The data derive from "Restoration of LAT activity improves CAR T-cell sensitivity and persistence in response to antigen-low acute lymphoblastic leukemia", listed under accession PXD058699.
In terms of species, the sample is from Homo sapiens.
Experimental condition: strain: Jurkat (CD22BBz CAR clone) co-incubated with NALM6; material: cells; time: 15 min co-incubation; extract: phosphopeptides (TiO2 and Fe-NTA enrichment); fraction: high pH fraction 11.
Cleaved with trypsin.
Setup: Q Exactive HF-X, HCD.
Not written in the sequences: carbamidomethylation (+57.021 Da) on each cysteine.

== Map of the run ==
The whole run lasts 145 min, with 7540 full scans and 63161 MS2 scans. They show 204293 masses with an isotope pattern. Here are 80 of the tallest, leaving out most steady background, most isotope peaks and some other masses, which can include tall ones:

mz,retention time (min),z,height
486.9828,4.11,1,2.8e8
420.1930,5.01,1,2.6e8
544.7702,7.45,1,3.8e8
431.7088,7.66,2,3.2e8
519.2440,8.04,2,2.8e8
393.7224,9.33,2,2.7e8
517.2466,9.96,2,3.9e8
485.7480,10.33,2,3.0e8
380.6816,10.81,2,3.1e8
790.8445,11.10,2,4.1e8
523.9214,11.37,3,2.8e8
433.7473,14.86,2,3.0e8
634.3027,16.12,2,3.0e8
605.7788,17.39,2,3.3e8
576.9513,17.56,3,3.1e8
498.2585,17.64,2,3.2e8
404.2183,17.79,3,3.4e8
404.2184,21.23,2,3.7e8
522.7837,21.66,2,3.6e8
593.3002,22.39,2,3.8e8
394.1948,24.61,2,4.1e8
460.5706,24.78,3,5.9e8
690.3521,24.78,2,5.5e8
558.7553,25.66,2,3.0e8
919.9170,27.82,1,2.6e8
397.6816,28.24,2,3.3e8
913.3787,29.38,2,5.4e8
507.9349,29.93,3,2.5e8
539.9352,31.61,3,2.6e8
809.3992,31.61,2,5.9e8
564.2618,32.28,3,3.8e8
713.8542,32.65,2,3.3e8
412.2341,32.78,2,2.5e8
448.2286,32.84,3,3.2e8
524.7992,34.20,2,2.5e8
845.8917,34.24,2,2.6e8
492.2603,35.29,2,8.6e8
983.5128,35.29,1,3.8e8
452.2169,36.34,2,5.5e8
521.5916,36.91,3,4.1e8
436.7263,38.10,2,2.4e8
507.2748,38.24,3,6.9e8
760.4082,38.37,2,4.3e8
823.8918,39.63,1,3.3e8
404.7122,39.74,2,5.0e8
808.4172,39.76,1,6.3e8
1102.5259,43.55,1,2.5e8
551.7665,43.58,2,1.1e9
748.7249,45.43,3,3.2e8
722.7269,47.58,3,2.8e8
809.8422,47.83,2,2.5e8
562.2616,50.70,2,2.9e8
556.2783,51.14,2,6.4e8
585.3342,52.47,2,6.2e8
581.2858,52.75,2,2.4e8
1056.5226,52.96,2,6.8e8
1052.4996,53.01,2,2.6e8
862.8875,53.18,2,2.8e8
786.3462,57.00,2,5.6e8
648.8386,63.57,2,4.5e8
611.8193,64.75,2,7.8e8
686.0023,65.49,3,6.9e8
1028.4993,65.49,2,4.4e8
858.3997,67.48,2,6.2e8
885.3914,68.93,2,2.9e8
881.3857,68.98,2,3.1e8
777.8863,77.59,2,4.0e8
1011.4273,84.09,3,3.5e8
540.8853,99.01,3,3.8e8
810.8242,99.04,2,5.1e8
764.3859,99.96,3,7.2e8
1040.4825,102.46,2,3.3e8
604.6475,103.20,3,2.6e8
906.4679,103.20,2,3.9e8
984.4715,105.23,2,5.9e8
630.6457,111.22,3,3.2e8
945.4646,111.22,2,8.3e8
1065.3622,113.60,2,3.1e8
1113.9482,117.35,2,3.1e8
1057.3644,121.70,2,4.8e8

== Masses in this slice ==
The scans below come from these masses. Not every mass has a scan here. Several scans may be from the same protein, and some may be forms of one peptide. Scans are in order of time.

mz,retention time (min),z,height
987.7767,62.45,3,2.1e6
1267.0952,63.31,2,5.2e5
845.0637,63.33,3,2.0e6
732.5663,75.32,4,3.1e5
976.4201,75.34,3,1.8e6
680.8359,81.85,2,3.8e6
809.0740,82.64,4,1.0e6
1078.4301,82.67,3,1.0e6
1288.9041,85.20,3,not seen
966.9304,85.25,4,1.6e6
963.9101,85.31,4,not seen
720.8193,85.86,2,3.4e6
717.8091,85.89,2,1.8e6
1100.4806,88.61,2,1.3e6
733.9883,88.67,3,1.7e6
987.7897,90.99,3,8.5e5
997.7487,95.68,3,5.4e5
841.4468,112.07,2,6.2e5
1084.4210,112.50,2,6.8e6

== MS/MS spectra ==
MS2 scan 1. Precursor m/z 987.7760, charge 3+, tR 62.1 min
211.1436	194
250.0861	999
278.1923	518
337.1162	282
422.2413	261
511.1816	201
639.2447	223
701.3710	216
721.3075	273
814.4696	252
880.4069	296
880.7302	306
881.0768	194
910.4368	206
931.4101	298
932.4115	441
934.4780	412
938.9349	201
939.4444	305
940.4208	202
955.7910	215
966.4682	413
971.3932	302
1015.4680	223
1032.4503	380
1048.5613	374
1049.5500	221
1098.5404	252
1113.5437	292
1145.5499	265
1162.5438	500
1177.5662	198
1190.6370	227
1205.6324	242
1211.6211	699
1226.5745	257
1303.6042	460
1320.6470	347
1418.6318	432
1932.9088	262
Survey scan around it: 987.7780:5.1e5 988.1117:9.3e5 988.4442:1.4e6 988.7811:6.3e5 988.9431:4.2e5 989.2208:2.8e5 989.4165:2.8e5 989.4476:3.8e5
Sequence: LPPQQHIYAYPQQM[+15.9949]HT[+79.9663]PPVQSSSAC (prob. 90%)
Fragment assignments:
211.1436 b2
250.0861 y2
337.1162 y3
422.2413 PPVQ internal
511.1816 y5
639.2447 y6
701.3710 b6
814.4696 b7
932.4115 y9
966.4682 b16-H3PO4++
1015.4680 b16++
1048.5613 b9
1211.6211 b10

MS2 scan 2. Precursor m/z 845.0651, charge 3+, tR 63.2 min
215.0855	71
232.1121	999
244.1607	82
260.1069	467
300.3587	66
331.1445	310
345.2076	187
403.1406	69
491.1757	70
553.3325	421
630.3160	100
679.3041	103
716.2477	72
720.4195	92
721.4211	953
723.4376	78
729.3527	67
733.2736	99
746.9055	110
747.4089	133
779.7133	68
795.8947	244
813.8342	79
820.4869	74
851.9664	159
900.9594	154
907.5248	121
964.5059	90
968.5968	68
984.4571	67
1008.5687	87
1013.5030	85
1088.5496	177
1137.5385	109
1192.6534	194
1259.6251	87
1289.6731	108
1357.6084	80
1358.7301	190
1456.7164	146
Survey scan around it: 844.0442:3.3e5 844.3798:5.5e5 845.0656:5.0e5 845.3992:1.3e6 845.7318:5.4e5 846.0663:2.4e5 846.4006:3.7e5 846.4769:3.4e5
Sequence: CVACQNPDK[+4.0251]PS[+79.9663]PSTSVPAPASFK[+4.0251] (prob. 98%)
Fragment assignments:
232.1121 a2
260.1069 b2
331.1445 b3
345.2076 PDK[+4.0251] internal
403.1406 CQN internal
491.1757 b4
553.3325 y5
716.2477 b6-NH3
721.4211 y7
733.2736 b6
813.8342 b14++
820.4869 y8
851.9664 y17-H3PO4++
900.9594 y17++
907.5248 y9
1008.5687 y10
1013.5030 y19-NH3++
1088.5496 y21-H3PO4++
1137.5385 y21++
1192.6534 y12
1358.7301 y14-H3PO4
1456.7164 y14

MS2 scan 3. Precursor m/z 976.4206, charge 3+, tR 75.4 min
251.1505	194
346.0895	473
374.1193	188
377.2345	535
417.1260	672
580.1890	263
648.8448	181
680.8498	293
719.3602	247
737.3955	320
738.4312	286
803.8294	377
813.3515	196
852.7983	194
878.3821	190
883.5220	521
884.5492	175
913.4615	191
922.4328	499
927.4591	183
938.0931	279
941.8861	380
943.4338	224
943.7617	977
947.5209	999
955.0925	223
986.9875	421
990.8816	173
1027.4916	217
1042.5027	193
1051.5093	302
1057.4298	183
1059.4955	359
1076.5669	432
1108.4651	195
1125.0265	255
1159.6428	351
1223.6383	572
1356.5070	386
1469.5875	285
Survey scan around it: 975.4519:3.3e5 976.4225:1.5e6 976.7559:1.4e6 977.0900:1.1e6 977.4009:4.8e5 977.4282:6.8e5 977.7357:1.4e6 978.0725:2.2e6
Sequence: DDDAYK[+4.0251]TEDS[+79.9663]DDIHFEPVVQM[+15.9949]PEK[+4.0251] (prob. 95%)
Fragment assignments:
251.1505 IH internal
346.0895 b3
377.2345 y3
417.1260 b4
580.1890 b5
680.8498 y11++
737.3955 y12++
803.8294 b14-H3PO4++
813.3515 b7
883.5220 y8-CH4SO
941.8861 b16-H3PO4++
943.7617 p-H3PO4+++
947.5209 y8
955.0925 p-CH4SO+++
990.8816 b16++
1057.4298 b9
1059.4955 y18-H3PO4++
1076.5669 y9
1108.4651 y18++
1223.6383 y10
1356.5070 b12-H3PO4
1469.5875 b13-H3PO4

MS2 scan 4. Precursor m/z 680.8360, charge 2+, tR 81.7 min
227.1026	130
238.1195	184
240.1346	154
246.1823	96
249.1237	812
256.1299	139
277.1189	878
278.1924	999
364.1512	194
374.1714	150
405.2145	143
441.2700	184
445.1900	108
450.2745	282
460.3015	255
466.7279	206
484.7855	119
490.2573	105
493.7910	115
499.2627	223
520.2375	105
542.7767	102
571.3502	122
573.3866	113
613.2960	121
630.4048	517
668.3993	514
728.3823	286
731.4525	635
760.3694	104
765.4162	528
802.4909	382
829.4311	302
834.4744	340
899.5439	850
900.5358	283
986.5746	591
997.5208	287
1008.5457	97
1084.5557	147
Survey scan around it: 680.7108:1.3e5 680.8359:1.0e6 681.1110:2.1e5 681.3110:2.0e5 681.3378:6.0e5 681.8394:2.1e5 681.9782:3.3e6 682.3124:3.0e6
Sequence: FESPATGILS[+79.9663]PR[+6.0201] (prob. 99%)
Fragment assignments:
238.1195 SPA-H2O internal
249.1237 a2
256.1299 SPA internal
277.1189 b2
278.1924 y2
364.1512 b3
445.1900 y3
450.2745 y9-H3PO4++
460.3015 y4-H3PO4
490.2573 y9-H2O++
493.7910 y10-H3PO4++
499.2627 y9++
542.7767 y10++
573.3866 y5-H3PO4
630.4048 y6-H3PO4
728.3823 y6
731.4525 y7-H3PO4
802.4909 y8-H3PO4
829.4311 y7
899.5439 y9-H3PO4
986.5746 y10-H3PO4
997.5208 y9
1084.5557 y10

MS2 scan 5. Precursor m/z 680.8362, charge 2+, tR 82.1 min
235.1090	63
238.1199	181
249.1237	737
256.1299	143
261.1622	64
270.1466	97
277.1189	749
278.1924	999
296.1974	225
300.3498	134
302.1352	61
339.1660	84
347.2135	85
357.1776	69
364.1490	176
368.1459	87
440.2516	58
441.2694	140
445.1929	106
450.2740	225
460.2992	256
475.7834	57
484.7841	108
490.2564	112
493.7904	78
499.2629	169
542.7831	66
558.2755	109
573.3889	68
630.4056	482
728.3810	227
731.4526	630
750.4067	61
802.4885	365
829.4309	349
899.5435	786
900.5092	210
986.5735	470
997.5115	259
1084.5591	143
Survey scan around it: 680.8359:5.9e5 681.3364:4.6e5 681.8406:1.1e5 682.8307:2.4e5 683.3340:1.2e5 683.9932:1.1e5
Same precursor as scan 4 and at about the same time. Recurring here: that scan's y2, y3, y6, y7, y9, y9++, y10 and y10++.
Sequence: FESPATGILS[+79.9663]PR[+6.0201] (prob. 99%)
Fragment assignments:
238.1199 SPA-H2O internal
249.1237 a2
256.1299 SPA internal
261.1622 y2-NH3
270.1466 PAT internal
277.1189 b2
278.1924 y2
347.2135 y3-H3PO4
357.1776 SPAT internal
364.1490 b3
440.2516 PATGI internal
445.1929 y3
450.2740 y9-H3PO4++
460.2992 y4-H3PO4
490.2564 y9-H2O++
493.7904 y10-H3PO4++
499.2629 y9++
542.7831 y10++
558.2755 y4
573.3889 y5-H3PO4
630.4056 y6-H3PO4
728.3810 y6
731.4526 y7-H3PO4
802.4885 y8-H3PO4
829.4309 y7
899.5435 y9-H3PO4
986.5735 y10-H3PO4
997.5115 y9
1084.5591 y10

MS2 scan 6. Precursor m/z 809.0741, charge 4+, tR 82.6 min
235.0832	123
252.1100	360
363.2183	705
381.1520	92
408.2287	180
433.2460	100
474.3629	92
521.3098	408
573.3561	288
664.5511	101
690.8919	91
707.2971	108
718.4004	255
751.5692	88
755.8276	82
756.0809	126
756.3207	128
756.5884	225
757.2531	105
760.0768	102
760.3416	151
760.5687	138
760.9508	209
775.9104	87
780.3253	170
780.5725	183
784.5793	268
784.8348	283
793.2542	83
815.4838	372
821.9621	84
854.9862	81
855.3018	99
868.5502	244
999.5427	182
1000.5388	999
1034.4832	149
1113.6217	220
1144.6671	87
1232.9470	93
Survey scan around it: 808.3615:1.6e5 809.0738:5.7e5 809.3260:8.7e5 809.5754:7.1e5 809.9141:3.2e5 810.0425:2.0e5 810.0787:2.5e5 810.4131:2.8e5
Sequence: NHET[+79.9663]DGGS[+79.9663]AHGDDDDDGPHFEPVVPLPDK[+4.0251] (prob. 90%)
Fragment assignments:
235.0832 b2-NH3
252.1100 b2
363.2183 y3
381.1520 b3
573.3561 y5
718.4004 y13++
775.9104 y14++
784.5793 p-H3PO4++++
784.8348 p-H3PO4++++ isotope
793.2542 b15-H3PO4++
868.5502 y8
1034.4832 y19++
1144.6671 y10

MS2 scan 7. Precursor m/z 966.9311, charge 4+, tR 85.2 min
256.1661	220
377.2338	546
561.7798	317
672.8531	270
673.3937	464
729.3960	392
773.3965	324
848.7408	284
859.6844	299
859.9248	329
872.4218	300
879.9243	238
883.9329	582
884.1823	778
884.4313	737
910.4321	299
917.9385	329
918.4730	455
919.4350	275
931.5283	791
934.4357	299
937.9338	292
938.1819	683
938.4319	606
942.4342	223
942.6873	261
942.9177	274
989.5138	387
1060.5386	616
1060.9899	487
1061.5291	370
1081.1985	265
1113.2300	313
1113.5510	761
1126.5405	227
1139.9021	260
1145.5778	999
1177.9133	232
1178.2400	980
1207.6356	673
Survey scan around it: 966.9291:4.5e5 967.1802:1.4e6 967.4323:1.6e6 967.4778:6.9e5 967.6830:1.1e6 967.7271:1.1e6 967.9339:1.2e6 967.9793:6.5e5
Sequence: ANTSGDFEK[+4.0251]DDDAY[+79.9663]K[+4.0251]TEDSDDIHFEPVVQMPEK[+4.0251] (prob. 30%); ANTS[+79.9663]GDFEK[+4.0251]DDDAYK[+4.0251]TEDSDDIHFEPVVQMPEK[+4.0251] (prob. 20%); ANT[+79.9663]SGDFEK[+4.0251]DDDAYK[+4.0251]TEDSDDIHFEPVVQMPEK[+4.0251] (prob. 5%)
The fragments leave the site open.
Fragment assignments, assuming the first:
377.2338 y3
672.8531 y11++
729.3960 y12++
931.5283 y8
942.4342 p-H3PO4++++
942.6873 p-H3PO4++++ isotope
1126.5405 y19++
1207.6356 y10

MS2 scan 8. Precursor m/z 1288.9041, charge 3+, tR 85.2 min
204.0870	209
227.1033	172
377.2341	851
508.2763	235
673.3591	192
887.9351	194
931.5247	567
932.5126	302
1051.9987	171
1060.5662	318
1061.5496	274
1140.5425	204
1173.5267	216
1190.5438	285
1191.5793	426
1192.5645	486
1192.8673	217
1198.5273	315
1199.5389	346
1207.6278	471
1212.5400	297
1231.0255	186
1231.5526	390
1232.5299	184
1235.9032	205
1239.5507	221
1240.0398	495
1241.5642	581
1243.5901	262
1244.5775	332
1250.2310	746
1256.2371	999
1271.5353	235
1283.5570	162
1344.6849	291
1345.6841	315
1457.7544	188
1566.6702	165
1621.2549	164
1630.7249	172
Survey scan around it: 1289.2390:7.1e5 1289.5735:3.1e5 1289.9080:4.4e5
Sequence: ANTS[+79.9663]GDFEK[+4.0251]DDDAYK[+4.0251]TEDSDDIHFEPVVQMPEK[+4.0251] (prob. 55%); ANT[+79.9663]SGDFEK[+4.0251]DDDAYK[+4.0251]TEDSDDIHFEPVVQMPEK[+4.0251] (prob. 30%)
The fragments leave the site open.
Fragment assignments, assuming the first:
377.2341 y3
508.2763 y4
887.9351 y15++
931.5247 y8
1051.9987 y18-NH3++
1060.5662 y9
1207.6278 y10
1243.5901 y21++
1256.2371 p-H3PO4+++
1344.6849 y11
1345.6841 y11 isotope
1457.7544 y12

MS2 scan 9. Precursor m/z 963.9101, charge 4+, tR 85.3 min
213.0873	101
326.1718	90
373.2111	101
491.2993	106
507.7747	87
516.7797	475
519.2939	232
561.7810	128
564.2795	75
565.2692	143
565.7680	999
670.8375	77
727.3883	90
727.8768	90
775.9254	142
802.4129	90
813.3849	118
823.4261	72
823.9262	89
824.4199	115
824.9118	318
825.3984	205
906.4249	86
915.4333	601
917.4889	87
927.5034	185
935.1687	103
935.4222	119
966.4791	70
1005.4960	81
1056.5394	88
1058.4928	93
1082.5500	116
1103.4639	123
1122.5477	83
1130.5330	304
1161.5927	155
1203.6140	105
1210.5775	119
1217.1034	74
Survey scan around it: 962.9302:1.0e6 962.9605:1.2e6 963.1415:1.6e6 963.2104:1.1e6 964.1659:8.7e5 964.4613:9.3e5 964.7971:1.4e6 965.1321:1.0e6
Sequence: ANTS[+79.9663]GDFEKDDDAYKTEDSDDIHFEPVVQMPEK (prob. 45%); ANTSGDFEKDDDAY[+79.9663]KTEDSDDIHFEPVVQMPEK (prob. 25%); ANT[+79.9663]SGDFEKDDDAYKTEDSDDIHFEPVVQMPEK (prob. 20%)
The fragments leave the site open.
Fragment assignments, assuming the first:
373.2111 y3
670.8375 y11++
727.3883 y12++
927.5034 y8
1056.5394 y9
1058.4928 y18++
1122.5477 y19++
1203.6140 y10

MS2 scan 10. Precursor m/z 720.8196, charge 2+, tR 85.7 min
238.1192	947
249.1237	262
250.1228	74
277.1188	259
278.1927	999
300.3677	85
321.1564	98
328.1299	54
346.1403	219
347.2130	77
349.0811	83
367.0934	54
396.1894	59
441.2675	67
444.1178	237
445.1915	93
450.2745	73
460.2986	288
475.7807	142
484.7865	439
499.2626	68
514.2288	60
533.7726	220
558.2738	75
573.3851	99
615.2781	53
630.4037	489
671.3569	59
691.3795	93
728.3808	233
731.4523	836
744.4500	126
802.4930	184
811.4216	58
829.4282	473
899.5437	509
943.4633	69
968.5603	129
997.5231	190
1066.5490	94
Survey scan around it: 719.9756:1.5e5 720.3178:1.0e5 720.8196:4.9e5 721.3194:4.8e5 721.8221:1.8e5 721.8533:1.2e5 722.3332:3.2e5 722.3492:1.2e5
Relative to scan 5, the neutral mass is about 79.97 Da heavier. Recurring here: scan 5's b2, y2, y3, y4, y6, y7, y9 and y9++. Moved by the same mass: that scan's b3 to 444.1178.
Sequence: FES[+79.9663]PATGILS[+79.9663]PR[+6.0201] (prob. 99%)
Fragment assignments:
249.1237 a2
277.1188 b2
278.1927 y2
346.1403 b3-H3PO4
347.2130 y3-H3PO4
444.1178 b3
445.1915 y3
450.2745 y9-H3PO4++
460.2986 y4-H3PO4
499.2626 y9++
514.2288 b5-H3PO4
533.7726 y10-H3PO4++
558.2738 y4
573.3851 y5-H3PO4
615.2781 b6-H3PO4
630.4037 y6-H3PO4
671.3569 y5
728.3808 y6
731.4523 y7-H3PO4
802.4930 y8-H3PO4
811.4216 y7-H2O
829.4282 y7
899.5437 y9-H3PO4
997.5231 y9
1066.5490 y10-H3PO4

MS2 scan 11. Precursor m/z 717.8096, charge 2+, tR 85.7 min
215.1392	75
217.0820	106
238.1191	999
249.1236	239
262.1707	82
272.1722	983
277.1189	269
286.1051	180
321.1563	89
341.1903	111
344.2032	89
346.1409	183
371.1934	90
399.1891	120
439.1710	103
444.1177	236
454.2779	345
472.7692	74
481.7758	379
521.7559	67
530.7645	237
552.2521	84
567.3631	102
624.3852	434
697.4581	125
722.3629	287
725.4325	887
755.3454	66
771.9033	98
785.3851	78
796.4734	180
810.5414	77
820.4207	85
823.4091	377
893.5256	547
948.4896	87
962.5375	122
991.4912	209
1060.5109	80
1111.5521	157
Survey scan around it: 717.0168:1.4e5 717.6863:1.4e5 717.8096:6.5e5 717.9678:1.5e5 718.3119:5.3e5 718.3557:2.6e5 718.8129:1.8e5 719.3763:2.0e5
Compared with scan 10, this peptide measures about 6.02 Da lighter. The peaks in common include that scan's b2 and b3. Moved by the same mass: that scan's y2 to 272.1722, y3 to 439.1710, y4 to 552.2521, y6 to 722.3629, y7 to 823.4091.
Sequence: FES[+79.9663]PATGILS[+79.9663]PR (prob. 99%)
Fragment assignments:
249.1236 a2
272.1722 y2
277.1189 b2
341.1903 y3-H3PO4
346.1409 b3-H3PO4
439.1710 y3
444.1177 b3
454.2779 y4-H3PO4
530.7645 y10-H3PO4++
552.2521 y4
567.3631 y5-H3PO4
624.3852 y6-H3PO4
722.3629 y6
725.4325 y7-H3PO4
785.3851 b8-H3PO4
796.4734 y8-H3PO4
823.4091 y7
893.5256 y9-H3PO4
991.4912 y9

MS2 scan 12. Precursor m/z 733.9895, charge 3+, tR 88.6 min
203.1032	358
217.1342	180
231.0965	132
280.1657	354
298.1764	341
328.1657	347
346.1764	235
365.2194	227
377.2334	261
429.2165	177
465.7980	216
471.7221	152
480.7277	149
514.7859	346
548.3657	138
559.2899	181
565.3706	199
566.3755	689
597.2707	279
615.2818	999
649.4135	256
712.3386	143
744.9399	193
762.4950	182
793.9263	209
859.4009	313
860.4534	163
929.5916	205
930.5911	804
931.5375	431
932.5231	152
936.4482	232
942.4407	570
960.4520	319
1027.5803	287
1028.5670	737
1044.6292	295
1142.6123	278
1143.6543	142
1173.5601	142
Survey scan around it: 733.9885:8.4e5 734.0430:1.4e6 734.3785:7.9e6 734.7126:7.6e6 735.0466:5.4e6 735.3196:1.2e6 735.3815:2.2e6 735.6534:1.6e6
Sequence: no confident match

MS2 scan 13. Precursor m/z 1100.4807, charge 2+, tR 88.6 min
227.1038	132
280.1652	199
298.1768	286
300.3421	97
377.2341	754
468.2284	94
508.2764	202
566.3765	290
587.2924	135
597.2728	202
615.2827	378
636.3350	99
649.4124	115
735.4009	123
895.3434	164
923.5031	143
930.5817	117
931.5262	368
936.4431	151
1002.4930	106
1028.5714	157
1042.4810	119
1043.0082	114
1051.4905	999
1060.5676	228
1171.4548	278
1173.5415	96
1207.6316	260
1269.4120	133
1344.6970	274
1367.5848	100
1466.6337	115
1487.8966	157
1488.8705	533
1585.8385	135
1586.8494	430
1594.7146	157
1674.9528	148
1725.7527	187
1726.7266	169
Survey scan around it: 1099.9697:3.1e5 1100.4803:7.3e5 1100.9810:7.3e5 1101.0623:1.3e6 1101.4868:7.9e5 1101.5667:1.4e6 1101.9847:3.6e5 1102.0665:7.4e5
Sequence: TEDS[+79.9663]DDIHFEPVVQMPEK[+4.0251] (prob. 55%); T[+79.9663]EDSDDIHFEPVVQMPEK[+4.0251] (prob. 45%)
The fragments leave the site open.
Fragment assignments, assuming the first:
227.1038 EP internal
377.2341 y3
508.2764 y4
636.3350 y5
735.4009 y6
895.3434 b8-H3PO4
931.5262 y8
936.4431 y16-H3PO4++
1051.4905 p-H3PO4++
1060.5676 y9
1171.4548 b10-H3PO4
1207.6316 y10
1344.6970 y11
1367.5848 b12-H3PO4
1466.6337 b13-H3PO4
1594.7146 b14-H3PO4
1725.7527 b15-H3PO4

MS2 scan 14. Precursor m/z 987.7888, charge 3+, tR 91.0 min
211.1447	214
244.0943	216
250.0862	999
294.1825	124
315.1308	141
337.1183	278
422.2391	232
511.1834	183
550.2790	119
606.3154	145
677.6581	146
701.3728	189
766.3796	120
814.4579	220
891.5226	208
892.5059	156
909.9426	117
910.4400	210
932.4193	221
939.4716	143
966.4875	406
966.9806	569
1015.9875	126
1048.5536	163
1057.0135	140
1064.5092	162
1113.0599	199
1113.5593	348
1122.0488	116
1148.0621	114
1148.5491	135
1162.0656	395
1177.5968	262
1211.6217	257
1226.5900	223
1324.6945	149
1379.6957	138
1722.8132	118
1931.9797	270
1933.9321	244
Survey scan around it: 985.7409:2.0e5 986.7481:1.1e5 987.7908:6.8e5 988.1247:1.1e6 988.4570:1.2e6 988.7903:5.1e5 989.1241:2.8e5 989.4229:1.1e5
The same precursor as scan 1, but 29 min later. Shared peaks include that scan's b6, b7, b9, b10, y2, y3, y5 and y9.
Sequence: LPPQQHIYAYPQQM[+15.9949]HT[+79.9663]PPVQSSSAC (prob. 90%)
Fragment assignments:
211.1447 b2
250.0862 y2
294.1825 PPV internal
337.1183 y3
422.2391 PPVQ internal
511.1834 y5
606.3154 b10++
701.3728 b6
814.4579 b7
932.4193 y9
1048.5536 b9
1113.0599 b19-H3PO4++
1113.5593 b19-H3PO4++ isotope
1211.6217 b10

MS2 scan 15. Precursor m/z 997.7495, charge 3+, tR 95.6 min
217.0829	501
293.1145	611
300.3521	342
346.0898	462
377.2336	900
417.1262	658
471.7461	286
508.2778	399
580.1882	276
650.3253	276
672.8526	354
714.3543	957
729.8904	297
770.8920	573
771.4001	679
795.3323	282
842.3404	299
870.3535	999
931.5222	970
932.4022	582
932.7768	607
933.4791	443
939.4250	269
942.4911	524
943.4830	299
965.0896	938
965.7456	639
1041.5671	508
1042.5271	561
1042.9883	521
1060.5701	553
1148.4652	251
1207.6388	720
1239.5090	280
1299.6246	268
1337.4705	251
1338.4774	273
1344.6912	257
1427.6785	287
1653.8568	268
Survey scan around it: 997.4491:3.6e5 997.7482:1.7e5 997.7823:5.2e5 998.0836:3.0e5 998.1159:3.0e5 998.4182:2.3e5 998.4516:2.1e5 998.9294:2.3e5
Relative to scan 3, the neutral mass is about 63.99 Da heavier. Shared peaks include that scan's b3, b4, b5 and y3.
Sequence: DDDAYK[+4.0251]T[+79.9663]EDS[+79.9663]DDIHFEPVVQMPEK[+4.0251] (prob. 85%)
Fragment assignments:
346.0898 b3
377.2336 y3
417.1262 b4
508.2778 y4
580.1882 b5
672.8526 y11++
931.5222 y8
965.0896 p-H3PO4+++
1060.5701 y9
1207.6388 y10
1344.6912 y11

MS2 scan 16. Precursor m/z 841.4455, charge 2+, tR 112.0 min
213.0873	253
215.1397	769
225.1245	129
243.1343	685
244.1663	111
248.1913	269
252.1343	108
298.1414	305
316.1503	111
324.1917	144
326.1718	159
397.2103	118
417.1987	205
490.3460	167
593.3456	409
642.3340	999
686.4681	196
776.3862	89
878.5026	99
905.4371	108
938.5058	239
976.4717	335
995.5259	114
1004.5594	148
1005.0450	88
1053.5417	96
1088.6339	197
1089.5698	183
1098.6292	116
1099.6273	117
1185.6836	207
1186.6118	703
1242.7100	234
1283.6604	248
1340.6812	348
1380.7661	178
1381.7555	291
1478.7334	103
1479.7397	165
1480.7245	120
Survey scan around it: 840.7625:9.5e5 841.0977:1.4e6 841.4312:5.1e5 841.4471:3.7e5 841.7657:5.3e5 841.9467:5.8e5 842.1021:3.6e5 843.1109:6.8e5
Sequence: ELVGPPLAETVFT[+79.9663]PK[+4.0251] (prob. 90%); ELVGPPLAET[+79.9663]VFTPK[+4.0251] (prob. 10%)
The fragments leave the site open.
Fragment assignments, assuming the first:
215.1397 a2
225.1245 b2-H2O
243.1343 b2
248.1913 y2
252.1343 GPP internal
324.1917 b3-H2O
593.3456 y11-H3PO4++
642.3340 y11++
776.3862 y6
905.4371 y7
976.4717 y8
1088.6339 y10-H3PO4
1185.6836 y11-H3PO4
1186.6118 y10
1242.7100 y12-H3PO4
1283.6604 y11
1340.6812 y12

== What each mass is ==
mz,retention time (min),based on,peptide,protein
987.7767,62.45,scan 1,LPPQQHIYAYPQQM[+15.9949]HT[+79.9663]PPVQSSSAC,RANBP2
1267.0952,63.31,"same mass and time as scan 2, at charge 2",CVACQNPDK[+4.0251]PS[+79.9663]PSTSVPAPASFK[+4.0251],RANBP2
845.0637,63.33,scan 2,CVACQNPDK[+4.0251]PS[+79.9663]PSTSVPAPASFK[+4.0251],RANBP2
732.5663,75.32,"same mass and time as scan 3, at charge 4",DDDAYK[+4.0251]TEDS[+79.9663]DDIHFEPVVQM[+15.9949]PEK[+4.0251],RANBP2 (or a close relative)
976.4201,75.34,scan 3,DDDAYK[+4.0251]TEDS[+79.9663]DDIHFEPVVQM[+15.9949]PEK[+4.0251],RANBP2 (or a close relative)
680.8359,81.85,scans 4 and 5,FESPATGILS[+79.9663]PR[+6.0201],RANBP2
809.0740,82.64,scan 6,NHET[+79.9663]DGGS[+79.9663]AHGDDDDDGPHFEPVVPLPDK[+4.0251],RANBP2
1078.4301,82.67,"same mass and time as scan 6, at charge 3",NHET[+79.9663]DGGS[+79.9663]AHGDDDDDGPHFEPVVPLPDK[+4.0251],RANBP2
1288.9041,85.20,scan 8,ANTS[+79.9663]GDFEK[+4.0251]DDDAYK[+4.0251]TEDSDDIHFEPVVQMPEK[+4.0251] (site uncertain),RANBP2 (or a close relative)
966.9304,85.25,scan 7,ANTSGDFEK[+4.0251]DDDAY[+79.9663]K[+4.0251]TEDSDDIHFEPVVQMPEK[+4.0251] (only a guess),"RANBP2 (or a close relative), if the peptide is right"
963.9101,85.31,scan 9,ANTS[+79.9663]GDFEKDDDAYKTEDSDDIHFEPVVQMPEK (site uncertain),RANBP2 (or a close relative)
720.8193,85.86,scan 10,FES[+79.9663]PATGILS[+79.9663]PR[+6.0201],RANBP2
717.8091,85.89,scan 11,FES[+79.9663]PATGILS[+79.9663]PR,RANBP2
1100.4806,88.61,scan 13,TEDS[+79.9663]DDIHFEPVVQMPEK[+4.0251] (site uncertain),RANBP2 (or a close relative)
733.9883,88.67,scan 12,unlabelled,-
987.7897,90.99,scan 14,LPPQQHIYAYPQQM[+15.9949]HT[+79.9663]PPVQSSSAC,RANBP2
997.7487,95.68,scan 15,DDDAYK[+4.0251]T[+79.9663]EDS[+79.9663]DDIHFEPVVQMPEK[+4.0251],RANBP2 (or a close relative)
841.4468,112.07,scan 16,ELVGPPLAETVFT[+79.9663]PK[+4.0251] (site uncertain),RANBP2
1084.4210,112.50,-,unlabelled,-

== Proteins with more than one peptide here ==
- Scans 1, 2, 3, 4, 5, 6, 8, 9, 10, 11, 13, 14, 15 and 16: 8 peptides of E3 SUMO-protein ligase RanBP2 (RANBP2, P49792). These scans cover residues 908-932, 946-957, 1153-1181, 1384-1398, 1563-1585 and 1990-2022 of its 3224 residues. 3 of the peptides could also come from a close relative. Scan 7 may belong here too.